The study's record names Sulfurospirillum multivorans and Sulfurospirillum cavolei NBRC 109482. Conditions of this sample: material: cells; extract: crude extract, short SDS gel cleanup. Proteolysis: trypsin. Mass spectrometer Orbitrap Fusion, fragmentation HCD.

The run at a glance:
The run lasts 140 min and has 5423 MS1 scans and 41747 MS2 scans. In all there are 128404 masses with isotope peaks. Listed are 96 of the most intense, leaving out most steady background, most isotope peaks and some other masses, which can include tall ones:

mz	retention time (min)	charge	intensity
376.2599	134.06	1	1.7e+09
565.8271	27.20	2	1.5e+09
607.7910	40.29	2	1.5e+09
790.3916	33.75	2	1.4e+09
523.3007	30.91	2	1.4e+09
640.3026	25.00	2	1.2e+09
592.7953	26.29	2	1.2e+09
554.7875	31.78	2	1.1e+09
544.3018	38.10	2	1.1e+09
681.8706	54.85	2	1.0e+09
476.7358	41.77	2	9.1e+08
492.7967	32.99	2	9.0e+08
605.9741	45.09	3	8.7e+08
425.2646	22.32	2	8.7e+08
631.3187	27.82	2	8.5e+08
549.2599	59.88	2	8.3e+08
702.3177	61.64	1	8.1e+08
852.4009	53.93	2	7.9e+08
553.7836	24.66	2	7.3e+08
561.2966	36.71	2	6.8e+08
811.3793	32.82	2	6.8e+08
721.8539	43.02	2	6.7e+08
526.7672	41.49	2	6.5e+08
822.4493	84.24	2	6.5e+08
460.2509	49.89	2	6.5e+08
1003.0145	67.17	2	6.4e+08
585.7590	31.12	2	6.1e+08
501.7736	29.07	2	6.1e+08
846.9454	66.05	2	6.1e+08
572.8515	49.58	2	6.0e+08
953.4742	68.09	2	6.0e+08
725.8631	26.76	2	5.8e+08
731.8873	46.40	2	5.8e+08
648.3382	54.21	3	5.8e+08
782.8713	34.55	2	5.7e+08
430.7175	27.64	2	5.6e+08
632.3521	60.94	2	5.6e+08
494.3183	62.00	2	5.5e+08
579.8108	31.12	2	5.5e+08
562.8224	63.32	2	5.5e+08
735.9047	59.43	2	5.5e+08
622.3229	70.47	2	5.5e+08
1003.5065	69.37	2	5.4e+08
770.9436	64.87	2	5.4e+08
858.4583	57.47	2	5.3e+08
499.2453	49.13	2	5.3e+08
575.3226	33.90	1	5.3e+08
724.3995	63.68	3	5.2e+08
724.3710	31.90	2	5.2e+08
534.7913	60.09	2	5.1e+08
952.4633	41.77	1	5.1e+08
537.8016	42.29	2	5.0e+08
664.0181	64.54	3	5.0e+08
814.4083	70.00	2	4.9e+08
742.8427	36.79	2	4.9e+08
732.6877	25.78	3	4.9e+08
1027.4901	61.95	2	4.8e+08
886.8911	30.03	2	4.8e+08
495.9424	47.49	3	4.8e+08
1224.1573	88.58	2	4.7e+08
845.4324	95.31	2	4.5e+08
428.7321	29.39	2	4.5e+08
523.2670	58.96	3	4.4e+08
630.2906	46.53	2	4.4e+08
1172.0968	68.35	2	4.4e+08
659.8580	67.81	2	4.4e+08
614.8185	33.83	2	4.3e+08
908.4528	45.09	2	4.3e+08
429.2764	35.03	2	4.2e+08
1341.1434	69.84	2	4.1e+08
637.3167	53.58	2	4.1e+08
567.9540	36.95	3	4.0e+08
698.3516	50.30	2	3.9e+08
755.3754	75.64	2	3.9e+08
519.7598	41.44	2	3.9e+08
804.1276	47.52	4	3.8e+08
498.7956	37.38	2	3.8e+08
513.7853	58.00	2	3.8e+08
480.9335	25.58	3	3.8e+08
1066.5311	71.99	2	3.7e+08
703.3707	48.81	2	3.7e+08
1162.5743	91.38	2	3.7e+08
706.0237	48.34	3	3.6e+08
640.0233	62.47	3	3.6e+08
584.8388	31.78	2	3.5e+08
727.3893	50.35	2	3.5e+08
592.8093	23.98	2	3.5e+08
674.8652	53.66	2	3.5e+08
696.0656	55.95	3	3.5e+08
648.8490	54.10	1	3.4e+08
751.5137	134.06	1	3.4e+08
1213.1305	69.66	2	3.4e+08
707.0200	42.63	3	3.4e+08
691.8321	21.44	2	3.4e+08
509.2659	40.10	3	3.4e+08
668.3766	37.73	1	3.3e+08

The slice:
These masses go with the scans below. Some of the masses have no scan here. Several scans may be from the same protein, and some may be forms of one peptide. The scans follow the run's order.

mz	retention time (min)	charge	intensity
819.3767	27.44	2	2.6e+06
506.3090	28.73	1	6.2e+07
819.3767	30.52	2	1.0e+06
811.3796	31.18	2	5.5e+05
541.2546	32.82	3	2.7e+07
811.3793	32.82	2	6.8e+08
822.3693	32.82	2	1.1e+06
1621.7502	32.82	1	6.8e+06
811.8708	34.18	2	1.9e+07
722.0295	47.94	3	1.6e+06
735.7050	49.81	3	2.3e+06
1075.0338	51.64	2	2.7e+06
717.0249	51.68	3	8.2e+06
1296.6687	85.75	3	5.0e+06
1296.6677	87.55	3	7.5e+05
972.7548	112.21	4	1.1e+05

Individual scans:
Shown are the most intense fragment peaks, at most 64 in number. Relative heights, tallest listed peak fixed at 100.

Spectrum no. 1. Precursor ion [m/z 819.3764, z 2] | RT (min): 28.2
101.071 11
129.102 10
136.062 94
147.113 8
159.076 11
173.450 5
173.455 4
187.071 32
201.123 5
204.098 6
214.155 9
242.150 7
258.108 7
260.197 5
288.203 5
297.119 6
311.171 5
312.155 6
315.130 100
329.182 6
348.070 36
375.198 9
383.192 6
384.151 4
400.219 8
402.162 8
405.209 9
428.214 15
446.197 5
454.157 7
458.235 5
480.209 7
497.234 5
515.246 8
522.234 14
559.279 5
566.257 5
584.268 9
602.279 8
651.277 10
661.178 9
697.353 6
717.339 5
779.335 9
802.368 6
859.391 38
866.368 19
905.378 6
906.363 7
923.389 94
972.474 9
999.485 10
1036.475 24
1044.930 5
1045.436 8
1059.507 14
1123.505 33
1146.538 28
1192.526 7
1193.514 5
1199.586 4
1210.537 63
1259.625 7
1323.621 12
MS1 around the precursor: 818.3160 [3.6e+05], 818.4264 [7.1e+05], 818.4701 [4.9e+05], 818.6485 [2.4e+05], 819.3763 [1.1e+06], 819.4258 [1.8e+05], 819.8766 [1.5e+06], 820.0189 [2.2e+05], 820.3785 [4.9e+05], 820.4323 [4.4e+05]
Annotation:
y1	147.113
y3	375.198
y4	522.234
y5	651.277
y6	779.335
y7	866.368
y8	923.389
y9	1036.475
y10	1123.505
y11	1210.537
y12	1323.621
b2	187.071
b3	315.130
b4	428.214
b5	515.246
b6	602.279
y1-H2O	129.102
y4-CH4SO	458.235
y7-CH4SO	802.368
y8-CH4SO	859.391
y8-H2O	905.378
y8-NH3	906.363
y9-CH4SO	972.474
y10-CH4SO	1059.507
y11-CH4SO	1146.538
y11-H2O	1192.526
y11-NH3	1193.514
y12-CH4SO	1259.625
y13-H2O++	717.339
b3-H2O	297.119
b5-H2O	497.234
b6-H2O	584.268
b7-H2O	697.353
a2	159.076
a4	400.219
internal-IS	201.123
internal-QI-CO	214.155
internal-QI	242.150
internal-EQ	258.108
internal-QIS-H2O	311.171
internal-QIS	329.182
internal-GSQE	402.162
imm(Q)	101.071
Potential peptides:
1. GEQISSIGSQEM[Oxidation]NNK (prob. 99%)
From: L-asparagine amidohydrolase (ansA, A0AA86AQI4)

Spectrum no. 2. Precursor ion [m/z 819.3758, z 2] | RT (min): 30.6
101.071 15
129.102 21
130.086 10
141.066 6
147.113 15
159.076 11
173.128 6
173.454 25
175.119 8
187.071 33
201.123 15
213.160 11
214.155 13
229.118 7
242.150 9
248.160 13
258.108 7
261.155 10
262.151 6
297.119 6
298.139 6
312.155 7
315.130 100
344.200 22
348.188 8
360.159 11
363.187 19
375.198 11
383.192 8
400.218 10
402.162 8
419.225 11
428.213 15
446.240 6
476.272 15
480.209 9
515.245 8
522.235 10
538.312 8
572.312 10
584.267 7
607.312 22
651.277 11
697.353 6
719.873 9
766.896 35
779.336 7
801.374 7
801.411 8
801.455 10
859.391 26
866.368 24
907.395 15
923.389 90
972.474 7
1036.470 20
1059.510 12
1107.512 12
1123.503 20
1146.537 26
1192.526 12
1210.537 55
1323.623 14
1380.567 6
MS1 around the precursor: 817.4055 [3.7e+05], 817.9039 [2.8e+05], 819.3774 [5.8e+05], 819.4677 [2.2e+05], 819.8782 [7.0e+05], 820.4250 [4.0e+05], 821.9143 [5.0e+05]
Same precursor as scan 1, but 2 min later. Shared peaks include scan 1's y5, y6, y7, y8, y9, y10, y11 and y12.
Annotation:
y1	147.113
y2	261.155
y3	375.198
y4	522.235
y5	651.277
y6	779.336
y7	866.368
y8	923.389
y9	1036.470
y10	1123.503
y11	1210.537
y12	1323.623
b2	187.071
b3	315.130
b4	428.213
b5	515.245
y1-H2O	129.102
y1-NH3	130.086
y8-CH4SO	859.391
y9-CH4SO	972.474
y10-CH4SO	1059.510
y11-CH4SO	1146.537
y11-H2O	1192.526
b3-H2O	297.119
b6-H2O	584.267
b7-H2O	697.353
a2	159.076
a4	400.218
internal-IS-CO	173.128
internal-IS	201.123
internal-QI-CO	214.155
internal-QI	242.150
internal-EQ	258.108
internal-GSQE	402.162
imm(Q)	101.071
Potential peptides:
1. GEQISSIGSQEM[Oxidation]NNK (prob. 99%)
From: L-asparagine amidohydrolase (ansA, A0AA86AQI4)

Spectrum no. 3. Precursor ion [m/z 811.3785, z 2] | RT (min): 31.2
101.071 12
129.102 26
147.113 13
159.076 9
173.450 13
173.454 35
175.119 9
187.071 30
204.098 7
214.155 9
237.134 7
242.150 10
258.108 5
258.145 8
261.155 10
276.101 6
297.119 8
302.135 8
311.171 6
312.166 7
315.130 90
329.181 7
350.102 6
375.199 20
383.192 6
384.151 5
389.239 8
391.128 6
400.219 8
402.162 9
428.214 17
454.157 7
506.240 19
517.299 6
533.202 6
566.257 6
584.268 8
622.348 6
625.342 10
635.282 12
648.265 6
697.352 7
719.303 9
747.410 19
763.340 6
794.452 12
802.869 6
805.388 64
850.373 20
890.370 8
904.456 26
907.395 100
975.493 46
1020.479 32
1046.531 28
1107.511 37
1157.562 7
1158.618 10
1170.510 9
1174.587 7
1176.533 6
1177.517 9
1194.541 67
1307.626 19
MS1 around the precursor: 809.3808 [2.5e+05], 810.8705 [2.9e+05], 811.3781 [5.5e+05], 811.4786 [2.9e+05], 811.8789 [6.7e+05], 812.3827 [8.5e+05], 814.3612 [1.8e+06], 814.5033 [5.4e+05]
Against scan 2, the neutral mass is about 15.99 Da lighter. Recurring here: scan 2's b2, b3, b4, y1, y2 and y3. Moved by the same mass: that scan's y4 to 506.240, y5 to 635.282, y6 to 763.340, y7 to 850.373, y8 to 907.395.
Annotation:
y1	147.113
y2	261.155
y3	375.199
y4	506.240
y5	635.282
y6	763.340
y7	850.373
y8	907.395
y9	1020.479
y10	1107.511
y11	1194.541
y12	1307.626
b2	187.071
b3	315.130
b4	428.214
y1-H2O	129.102
y8-NH3	890.370
y11-H2O	1176.533
y11-NH3	1177.517
b3-H2O	297.119
b6-H2O	584.268
b7-H2O	697.352
a2	159.076
a4	400.219
prec-NH3++	802.869
internal-QI-CO	214.155
internal-QI	242.150
internal-EQ	258.108
internal-SIG	258.145
internal-QIS-H2O	311.171
internal-QIS	329.181
internal-GSQE	402.162
imm(Q)	101.071
Potential peptides:
1. GEQISSIGSQEMNNK (prob. 99%)
From: L-asparagine amidohydrolase (ansA, A0AA86AQI4)

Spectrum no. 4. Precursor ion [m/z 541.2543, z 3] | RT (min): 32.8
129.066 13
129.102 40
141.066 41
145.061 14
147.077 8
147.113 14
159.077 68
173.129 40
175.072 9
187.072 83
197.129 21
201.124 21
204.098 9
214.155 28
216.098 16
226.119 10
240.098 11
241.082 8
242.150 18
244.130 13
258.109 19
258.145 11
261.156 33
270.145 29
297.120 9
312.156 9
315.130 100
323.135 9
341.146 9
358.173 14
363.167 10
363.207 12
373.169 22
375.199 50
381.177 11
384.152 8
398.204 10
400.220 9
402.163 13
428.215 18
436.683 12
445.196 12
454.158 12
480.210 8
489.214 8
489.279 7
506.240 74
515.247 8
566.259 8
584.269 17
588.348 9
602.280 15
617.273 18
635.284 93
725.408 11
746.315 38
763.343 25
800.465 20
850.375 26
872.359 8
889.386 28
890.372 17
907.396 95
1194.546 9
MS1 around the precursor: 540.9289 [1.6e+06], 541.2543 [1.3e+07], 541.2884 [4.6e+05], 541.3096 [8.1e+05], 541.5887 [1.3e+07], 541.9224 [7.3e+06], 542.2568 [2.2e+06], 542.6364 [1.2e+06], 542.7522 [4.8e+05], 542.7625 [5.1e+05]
Same neutral mass as scan 3, at another charge, but 2 min later. Recurring here: that scan's y2, y3, y4, y5, y6, y7, y8 and y11.
Annotation:
y1	147.113
y2	261.156
y3	375.199
y4	506.240
y5	635.284
y6	763.343
y7	850.375
y8	907.396
y11	1194.546
b2	187.072
b3	315.130
b4	428.215
b5	515.247
b6	602.280
y1-H2O	129.102
y2-NH3	244.130
y3-NH3	358.173
y4-NH3	489.214
y5-H2O	617.273
y6-NH3	746.315
y6-H2O++	373.169
y8-H2O	889.386
y8-NH3	890.372
y8-H2O++	445.196
b3-H2O	297.120
b6-H2O	584.269
a2	159.077
a4	400.220
internal-GS	145.061
internal-SS-CO	147.077
internal-IS-CO	173.129
internal-SS	175.072
internal-IS	201.124
internal-QI-CO	214.155
internal-SQ	216.098
internal-EQ-H2O	240.098
internal-QI	242.150
internal-EQ	258.109
internal-SIG	258.145
internal-GSQE	402.163
Potential peptides:
1. GEQISSIGSQEMNNK (prob. 99%)
From: L-asparagine amidohydrolase (ansA, A0AA86AQI4)

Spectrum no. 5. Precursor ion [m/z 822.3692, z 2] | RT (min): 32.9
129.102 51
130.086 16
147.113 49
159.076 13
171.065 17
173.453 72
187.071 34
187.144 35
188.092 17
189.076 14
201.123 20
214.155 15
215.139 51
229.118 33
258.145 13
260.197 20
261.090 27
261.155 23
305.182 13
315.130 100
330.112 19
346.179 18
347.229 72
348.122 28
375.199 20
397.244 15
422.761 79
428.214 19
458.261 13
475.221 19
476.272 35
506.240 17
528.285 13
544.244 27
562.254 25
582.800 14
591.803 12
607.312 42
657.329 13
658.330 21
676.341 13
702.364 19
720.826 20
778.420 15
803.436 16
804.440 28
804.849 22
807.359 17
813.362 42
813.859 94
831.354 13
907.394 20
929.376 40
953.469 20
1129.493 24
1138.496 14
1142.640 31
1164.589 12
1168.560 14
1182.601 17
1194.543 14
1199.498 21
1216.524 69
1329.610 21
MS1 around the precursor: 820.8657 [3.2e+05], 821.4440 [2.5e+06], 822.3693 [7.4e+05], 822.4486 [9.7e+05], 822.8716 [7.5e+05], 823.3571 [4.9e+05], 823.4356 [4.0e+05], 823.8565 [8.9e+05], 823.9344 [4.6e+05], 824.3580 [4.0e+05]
Compared with scan 3, the neutral mass is about 21.98 Da heavier. Shared peaks include that scan's b2, b3, b4, y1, y2, y3 and y4. Shifted by that mass: scan 3's y8 to 929.376, y10 to 1129.493, y11 to 1216.524, y12 to 1329.610.
Annotation:
y1	147.113
y2	261.155
y3	375.199
y4	506.240
y8	929.376
y10	1129.493
y11	1216.524
y12	1329.610
b2	187.071
b3	315.130
b4	428.214
b11	1138.496
y1-H2O	129.102
y1-NH3	130.086
y11-NH3	1199.498
y13-NH3++	720.826
a2	159.076
prec-H2O++	813.362
prec-NH3++	813.859
internal-SIG	258.145
Potential peptides:
1. GEQISSIGSQEMNNK and a sodium ion in place of a proton (+21.982 Da), position not fixed by the fragments (prob. 90%)
From: L-asparagine amidohydrolase (ansA, A0AA86AQI4)

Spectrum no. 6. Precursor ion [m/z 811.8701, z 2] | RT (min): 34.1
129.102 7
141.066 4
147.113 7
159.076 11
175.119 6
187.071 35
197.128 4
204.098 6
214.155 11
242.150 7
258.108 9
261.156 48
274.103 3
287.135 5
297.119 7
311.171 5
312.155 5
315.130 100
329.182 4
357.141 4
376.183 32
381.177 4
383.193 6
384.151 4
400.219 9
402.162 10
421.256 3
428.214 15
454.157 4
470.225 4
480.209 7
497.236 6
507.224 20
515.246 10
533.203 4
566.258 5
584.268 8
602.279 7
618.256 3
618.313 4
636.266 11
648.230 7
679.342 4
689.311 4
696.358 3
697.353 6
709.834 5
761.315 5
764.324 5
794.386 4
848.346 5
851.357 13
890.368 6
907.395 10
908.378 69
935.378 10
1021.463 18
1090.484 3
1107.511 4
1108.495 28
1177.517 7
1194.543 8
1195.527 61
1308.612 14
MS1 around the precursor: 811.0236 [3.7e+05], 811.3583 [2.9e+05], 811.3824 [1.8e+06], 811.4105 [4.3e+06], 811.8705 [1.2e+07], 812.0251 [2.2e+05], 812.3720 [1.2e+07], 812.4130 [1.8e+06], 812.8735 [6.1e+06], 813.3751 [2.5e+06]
Against scan 3, this peptide measures about 0.98 Da heavier. The peaks in common include that scan's b2, b3, b4, y1 and y2. Shifted by that mass: that scan's y3 to 376.183, y4 to 507.224, y5 to 636.266, y6 to 764.324, y7 to 851.357.
Annotation:
y1	147.113
y2	261.156
y3	376.183
y4	507.224
y5	636.266
y6	764.324
y7	851.357
y8	908.378
y9	1021.463
y10	1108.495
y11	1195.527
y12	1308.612
b2	187.071
b3	315.130
b4	428.214
b5	515.246
b6	602.279
y1-H2O	129.102
y5-H2O	618.256
y8-H2O	890.368
y10-H2O	1090.484
y11-H2O	1177.517
y13-H2O++	709.834
b3-H2O	297.119
b5-H2O	497.236
b6-H2O	584.268
b7-H2O	697.353
a2	159.076
a3	287.135
a4	400.219
internal-QI-CO	214.155
internal-QI	242.150
internal-EQ	258.108
internal-QIS-H2O	311.171
internal-QIS	329.182
internal-GSQE	402.162
Potential peptides:
1. GEQISSIGSQEMN[Deamidated]NK (prob. 95%)
From: L-asparagine amidohydrolase (ansA, A0AA86AQI4)

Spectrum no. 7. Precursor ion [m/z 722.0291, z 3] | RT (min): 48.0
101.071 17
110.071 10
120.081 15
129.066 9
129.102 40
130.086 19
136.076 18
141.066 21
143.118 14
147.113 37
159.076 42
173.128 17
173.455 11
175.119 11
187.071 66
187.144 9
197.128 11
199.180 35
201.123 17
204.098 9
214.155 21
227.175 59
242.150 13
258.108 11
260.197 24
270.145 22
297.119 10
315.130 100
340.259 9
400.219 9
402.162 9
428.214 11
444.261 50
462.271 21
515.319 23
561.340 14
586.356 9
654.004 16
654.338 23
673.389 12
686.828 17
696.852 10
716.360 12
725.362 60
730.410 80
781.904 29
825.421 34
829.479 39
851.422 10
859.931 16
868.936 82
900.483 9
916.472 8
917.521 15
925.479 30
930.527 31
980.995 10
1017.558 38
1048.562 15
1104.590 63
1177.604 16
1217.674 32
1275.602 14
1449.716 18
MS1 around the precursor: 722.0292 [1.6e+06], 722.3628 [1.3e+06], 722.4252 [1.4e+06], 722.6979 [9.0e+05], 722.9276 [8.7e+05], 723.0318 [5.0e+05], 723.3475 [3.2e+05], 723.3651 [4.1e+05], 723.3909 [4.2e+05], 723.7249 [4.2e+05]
Against scan 1, the neutral mass is about 526.33 Da heavier. Shared peaks include that scan's b2, b3, b4 and y1. Shifted by that mass: that scan's y4 to 1048.562 (y8 here), y5 to 1177.604 (y9 here), y8 to 1449.716 (y12 here).
Annotation:
y1	147.113
y2	260.197
y3	462.271
y4	561.340
y7	917.521
y8	1048.562
y9	1177.604
y11++	696.852
y12	1449.716
y12++	725.362
y13++	781.904
y14++	825.421
y15++	868.936
y16++	925.479
b2	187.071
b3	315.130
b4	428.214
y1-H2O	129.102
y1-NH3	130.086
y3-H2O	444.261
y15-H2O++	859.931
y16-H2O++	916.472
y17-NH3++	980.995
b3-H2O	297.119
a2	159.076
a4	400.219
prec-NH3+++	716.360
internal-IS-CO	173.128
internal-IS	201.123
internal-QI-CO	214.155
internal-QI	242.150
internal-EQ	258.108
internal-GSQE	402.162
imm(Q)	101.071
Potential peptides:
1. GEQISSIGSQEMNNKVW[Oxidation]LK (prob. 99%)
From: L-asparagine amidohydrolase (ansA, A0AA86AQI4)

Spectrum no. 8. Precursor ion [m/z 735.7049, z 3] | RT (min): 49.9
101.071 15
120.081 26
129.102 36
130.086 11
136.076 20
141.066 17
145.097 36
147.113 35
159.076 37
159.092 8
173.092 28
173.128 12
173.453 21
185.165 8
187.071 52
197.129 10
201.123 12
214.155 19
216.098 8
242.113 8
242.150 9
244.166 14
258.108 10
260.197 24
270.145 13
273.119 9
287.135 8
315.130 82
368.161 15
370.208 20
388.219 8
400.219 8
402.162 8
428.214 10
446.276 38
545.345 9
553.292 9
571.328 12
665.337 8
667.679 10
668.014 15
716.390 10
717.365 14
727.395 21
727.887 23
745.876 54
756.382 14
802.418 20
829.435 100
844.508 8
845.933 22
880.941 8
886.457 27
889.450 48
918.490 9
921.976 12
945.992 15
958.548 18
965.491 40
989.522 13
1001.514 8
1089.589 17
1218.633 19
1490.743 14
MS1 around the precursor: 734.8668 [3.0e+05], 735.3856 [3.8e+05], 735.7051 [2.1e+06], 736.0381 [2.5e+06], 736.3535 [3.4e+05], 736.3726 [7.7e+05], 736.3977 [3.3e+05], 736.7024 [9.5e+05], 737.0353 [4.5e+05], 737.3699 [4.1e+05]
Against scan 7, the neutral mass is about 41.03 Da heavier. Recurring here: scan 7's b2, b3, b4, y1 and y2. Shifted by that mass, divided by the ion's charge: that scan's y7 to 958.548, y8 to 1089.589, y9 to 1218.633, y11++ to 717.365, y12 to 1490.743.
Annotation:
y1	147.113
y2	260.197
y3	446.276
y4	545.345
y6	844.508
y7	958.548
y8	1089.589
y9	1218.633
y11++	717.365
y12	1490.743
y12++	745.876
y13++	802.418
y14++	845.933
y15++	889.450
y16++	945.992
b2	187.071
b3	315.130
b4	428.214
y1-H2O	129.102
y1-NH3	130.086
y10-NH3++	665.337
y15-NH3++	880.941
y17-NH3++	1001.514
a2	159.076
a3	287.135
a4	400.219
internal-IS-CO	173.128
internal-IS	201.123
internal-QI-CO	214.155
internal-SQ	216.098
internal-QI	242.150
internal-EQ	258.108
internal-GSQ	273.119
internal-GSQE	402.162
imm(Q)	101.071
imm(W)	159.092
Potential peptides:
1. GEQISSIGSQEMNNK[Carbamidomethyl]VWLK (prob. 75%)
From: L-asparagine amidohydrolase (ansA, A0AA86AQI4), if the peptide is right

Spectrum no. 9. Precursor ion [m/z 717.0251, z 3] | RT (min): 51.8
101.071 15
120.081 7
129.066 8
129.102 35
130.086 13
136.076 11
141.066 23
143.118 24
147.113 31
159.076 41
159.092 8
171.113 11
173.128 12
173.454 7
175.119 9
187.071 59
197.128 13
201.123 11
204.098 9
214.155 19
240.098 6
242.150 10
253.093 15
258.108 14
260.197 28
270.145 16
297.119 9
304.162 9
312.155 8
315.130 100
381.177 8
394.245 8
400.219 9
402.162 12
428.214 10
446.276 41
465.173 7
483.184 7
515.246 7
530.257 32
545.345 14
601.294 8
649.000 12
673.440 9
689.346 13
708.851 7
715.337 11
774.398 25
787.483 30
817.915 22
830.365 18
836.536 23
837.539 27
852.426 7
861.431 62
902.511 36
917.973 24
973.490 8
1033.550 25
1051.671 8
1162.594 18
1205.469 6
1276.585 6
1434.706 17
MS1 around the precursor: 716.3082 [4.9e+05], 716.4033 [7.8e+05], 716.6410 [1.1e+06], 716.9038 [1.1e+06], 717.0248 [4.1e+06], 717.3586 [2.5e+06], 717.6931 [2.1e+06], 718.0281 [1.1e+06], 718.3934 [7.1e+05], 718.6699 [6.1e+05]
Against scan 6, this peptide measures about 526.33 Da heavier. The peaks in common include scan 6's b2, b3, b4, b5 and y1. Shifted by that mass: that scan's y2 to 787.483 (y6 here), y3 to 902.511 (y7 here), y4 to 1033.550 (y8 here), y5 to 1162.594 (y9 here), y8 to 1434.706 (y12 here).
Annotation:
y1	147.113
y2	260.197
y3	446.276
y4	545.345
y5	673.440
y6	787.483
y6++	394.245
y7	902.511
y8	1033.550
y9	1162.594
y11++	689.346
y12	1434.706
y13++	774.398
y14++	817.915
y15++	861.431
y16++	917.973
b2	187.071
b3	315.130
b4	428.214
b5	515.246
y1-H2O	129.102
y1-NH3	130.086
y12-H2O++	708.851
y15-H2O++	852.426
y17-NH3++	973.490
b3-H2O	297.119
a2	159.076
a4	400.219
internal-IG-CO	143.118
internal-IG	171.113
internal-IS-CO	173.128
internal-IS	201.123
internal-QI-CO	214.155
internal-EQ-H2O	240.098
internal-QI	242.150
internal-EQ	258.108
internal-GSQE	402.162
imm(Q)	101.071
imm(W)	159.092
Potential peptides:
1. GEQISSIGSQEMN[Deamidated]NKVWLK (prob. 99%)
From: L-asparagine amidohydrolase (ansA, A0AA86AQI4)

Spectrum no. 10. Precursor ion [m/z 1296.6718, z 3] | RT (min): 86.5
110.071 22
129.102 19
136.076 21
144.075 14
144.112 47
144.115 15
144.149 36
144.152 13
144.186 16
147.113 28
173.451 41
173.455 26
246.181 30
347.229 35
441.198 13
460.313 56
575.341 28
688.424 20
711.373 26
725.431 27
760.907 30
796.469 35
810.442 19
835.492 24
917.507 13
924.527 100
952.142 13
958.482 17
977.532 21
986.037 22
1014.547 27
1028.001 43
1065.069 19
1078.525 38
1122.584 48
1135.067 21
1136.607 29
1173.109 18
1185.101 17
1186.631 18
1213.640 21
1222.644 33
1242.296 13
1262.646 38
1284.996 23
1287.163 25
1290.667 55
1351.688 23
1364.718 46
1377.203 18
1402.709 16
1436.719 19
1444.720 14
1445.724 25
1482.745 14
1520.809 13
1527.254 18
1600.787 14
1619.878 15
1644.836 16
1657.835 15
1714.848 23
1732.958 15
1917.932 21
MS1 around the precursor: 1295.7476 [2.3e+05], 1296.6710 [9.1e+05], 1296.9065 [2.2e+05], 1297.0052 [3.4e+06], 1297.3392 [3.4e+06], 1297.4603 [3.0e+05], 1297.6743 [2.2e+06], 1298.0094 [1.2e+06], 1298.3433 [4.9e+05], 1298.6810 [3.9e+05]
Annotation:
y1	147.113
y2	246.181
y3	347.229
y4	460.313
y5	575.341
y6	688.424
y7	835.492
y10	1186.631
y12	1444.720
y14	1644.836
y17	1917.932
y18++	1028.001
y19++	1078.525
y20++	1135.067
y23++	1262.646
y27++	1482.745
b6	725.431
b7	796.469
b8	924.527
b10	1136.607
b12	1364.718
b13++	711.373
b14	1520.809
b14++	760.907
b15	1619.878
b15++	810.442
b16	1732.958
b17++	917.507
b18++	986.037
b19++	1014.547
b20++	1065.069
b21++	1122.584
b22++	1173.109
b23++	1222.644
b24++	1287.163
b25++	1351.688
b27++	1445.724
b28++	1527.254
b29++	1600.787
b31++	1714.848
y1-H2O	129.102
b18-NH3++	977.532
b23-H2O++	1213.640
b27-H2O++	1436.719
prec-H2O+++	1290.667
internal-PDID	441.198
imm(H)	110.071
imm(Y)	136.076
Potential peptides:
1. RVNELLAQPDIDGVVITHGTDTVEETSYFLDLTVK (prob. 99%)
From: L-asparagine amidohydrolase (ansA, A0AA86AQI4)

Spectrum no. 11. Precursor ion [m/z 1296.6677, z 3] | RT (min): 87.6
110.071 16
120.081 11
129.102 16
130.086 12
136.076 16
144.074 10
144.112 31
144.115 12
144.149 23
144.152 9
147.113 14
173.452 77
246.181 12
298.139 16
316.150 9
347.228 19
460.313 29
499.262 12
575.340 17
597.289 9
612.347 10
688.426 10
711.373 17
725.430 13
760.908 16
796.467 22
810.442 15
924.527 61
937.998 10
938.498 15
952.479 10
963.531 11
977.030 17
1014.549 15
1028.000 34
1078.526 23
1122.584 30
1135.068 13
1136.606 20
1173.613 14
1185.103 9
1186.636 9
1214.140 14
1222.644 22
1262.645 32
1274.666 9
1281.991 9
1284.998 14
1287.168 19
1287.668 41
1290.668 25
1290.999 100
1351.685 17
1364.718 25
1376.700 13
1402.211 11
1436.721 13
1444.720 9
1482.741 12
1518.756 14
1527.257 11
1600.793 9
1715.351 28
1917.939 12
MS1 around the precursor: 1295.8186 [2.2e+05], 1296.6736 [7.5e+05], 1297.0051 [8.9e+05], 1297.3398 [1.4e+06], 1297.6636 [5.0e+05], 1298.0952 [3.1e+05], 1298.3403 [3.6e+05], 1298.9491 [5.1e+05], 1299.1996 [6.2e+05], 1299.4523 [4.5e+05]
The same precursor as scan 10. The peaks in common include scan 10's y10, y12, y17, y18++, y19++, y20++, y23++ and y27++.
Annotation:
y1	147.113
y2	246.181
y3	347.228
y4	460.313
y5	575.340
y6	688.426
y10	1186.636
y12	1444.720
y17	1917.939
y18++	1028.000
y19++	1078.526
y20++	1135.068
y23++	1262.645
y25++	1376.700
y27++	1482.741
b4	499.262
b5	612.347
b6	725.430
b7	796.467
b8	924.527
b10	1136.606
b12	1364.718
b13++	711.373
b14++	760.908
b15++	810.442
b19++	1014.549
b21++	1122.584
b23++	1222.644
b24++	1287.168
b25++	1351.685
b26++	1402.211
b28++	1527.257
b29++	1600.793
y1-H2O	129.102
y1-NH3	130.086
b2-NH3++	120.081
b18-H2O++	977.030
b23-NH3++	1214.140
b27-H2O++	1436.721
b28-NH3++	1518.756
prec-H2O+++	1290.668
prec-NH3+++	1290.999
internal-DTV-H2O	298.139
internal-DTV	316.150
internal-PDIDGV	597.289
imm(H)	110.071
imm(Y)	136.076
b24++ isotope	1287.668
Potential peptides:
1. RVNELLAQPDIDGVVITHGTDTVEETSYFLDLTVK (prob. 99%)
From: L-asparagine amidohydrolase (ansA, A0AA86AQI4)

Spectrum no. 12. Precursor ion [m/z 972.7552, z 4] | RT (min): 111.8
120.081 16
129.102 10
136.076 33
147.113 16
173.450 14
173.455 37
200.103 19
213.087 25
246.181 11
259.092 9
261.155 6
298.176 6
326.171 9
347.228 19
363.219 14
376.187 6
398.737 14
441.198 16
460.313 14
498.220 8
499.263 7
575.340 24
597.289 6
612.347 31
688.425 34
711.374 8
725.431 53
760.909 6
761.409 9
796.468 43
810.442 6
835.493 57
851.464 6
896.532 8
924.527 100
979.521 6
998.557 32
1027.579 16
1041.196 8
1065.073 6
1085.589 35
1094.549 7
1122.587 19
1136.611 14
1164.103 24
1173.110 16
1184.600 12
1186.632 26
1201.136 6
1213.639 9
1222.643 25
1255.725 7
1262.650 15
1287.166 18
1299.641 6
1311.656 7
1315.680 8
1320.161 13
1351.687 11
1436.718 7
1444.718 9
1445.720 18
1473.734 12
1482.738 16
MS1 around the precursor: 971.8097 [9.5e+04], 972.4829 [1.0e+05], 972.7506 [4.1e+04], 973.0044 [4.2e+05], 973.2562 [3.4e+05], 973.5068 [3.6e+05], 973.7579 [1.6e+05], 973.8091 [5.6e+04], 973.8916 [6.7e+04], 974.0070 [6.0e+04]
Same neutral mass as scan 10, at another charge, but 25 min later. Shared peaks include that scan's y4, y5, y6, y7, y10, y12, y23++ and y27++.
Annotation:
y1	147.113
y2	246.181
y3	347.228
y4	460.313
y5	575.340
y6	688.425
y7	835.493
y8	998.557
y9	1085.589
y10	1186.632
y11	1315.680
y12	1444.718
y21++	1184.600
y23++	1262.650
y24++	1320.161
y27++	1482.738
b4	499.263
b5	612.347
b6	725.431
b6++	363.219
b7	796.468
b7++	398.737
b8	924.527
b10	1136.611
b13++	711.374
b14++	760.909
b15++	810.442
b20++	1065.073
b21++	1122.587
b22++	1173.110
b23++	1222.643
b24++	1287.166
b25++	1351.687
b27++	1445.720
y1-H2O	129.102
y24-NH3++	1311.656
y27-H2O++	1473.734
b2-NH3++	120.081
b22-H2O++	1164.103
b23-H2O++	1213.639
b27-H2O++	1436.718
a8	896.532
internal-AQ	200.103
internal-PD	213.087
internal-EE	259.092
internal-PDI	326.171
internal-FLD	376.187
internal-PDID	441.198
internal-PDIDG	498.220
internal-PDIDGV	597.289
imm(Y)	136.076
b14++ isotope	761.409
Potential peptides:
1. RVNELLAQPDIDGVVITHGTDTVEETSYFLDLTVK (prob. 99%)
From: L-asparagine amidohydrolase (ansA, A0AA86AQI4)

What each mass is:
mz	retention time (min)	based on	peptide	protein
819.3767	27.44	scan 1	GEQISSIGSQEM[Oxidation]NNK	ansA
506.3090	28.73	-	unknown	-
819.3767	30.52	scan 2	GEQISSIGSQEM[Oxidation]NNK	ansA
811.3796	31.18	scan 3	GEQISSIGSQEMNNK	ansA
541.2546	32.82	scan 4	GEQISSIGSQEMNNK	ansA
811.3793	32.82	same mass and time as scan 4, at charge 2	GEQISSIGSQEMNNK	ansA
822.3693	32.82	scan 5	GEQISSIGSQEMNNK with a sodium ion in place of a proton (+21.982 Da) (unlocalised)	ansA
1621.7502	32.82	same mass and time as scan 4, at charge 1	GEQISSIGSQEMNNK	ansA
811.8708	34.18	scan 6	GEQISSIGSQEMN[Deamidated]NK	ansA
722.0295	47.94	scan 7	GEQISSIGSQEMNNKVW[Oxidation]LK	ansA
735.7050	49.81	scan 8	GEQISSIGSQEMNNK[Carbamidomethyl]VWLK (uncertain)	ansA, if the peptide is right
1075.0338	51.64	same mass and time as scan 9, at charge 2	GEQISSIGSQEMN[Deamidated]NKVWLK	ansA
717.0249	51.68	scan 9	GEQISSIGSQEMN[Deamidated]NKVWLK	ansA
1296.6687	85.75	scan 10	RVNELLAQPDIDGVVITHGTDTVEETSYFLDLTVK	ansA
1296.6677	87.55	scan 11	RVNELLAQPDIDGVVITHGTDTVEETSYFLDLTVK	ansA
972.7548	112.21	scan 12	RVNELLAQPDIDGVVITHGTDTVEETSYFLDLTVK	ansA

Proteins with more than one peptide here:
- Scans 1, 2, 3, 4, 5, 6, 7, 9, 10, 11 and 12: 3 peptides of L-asparagine amidohydrolase (ansA, A0AA86AQI4). These scans cover residues 70-88 and 92-126 of its 348 residues. Scan 8 may belong here too.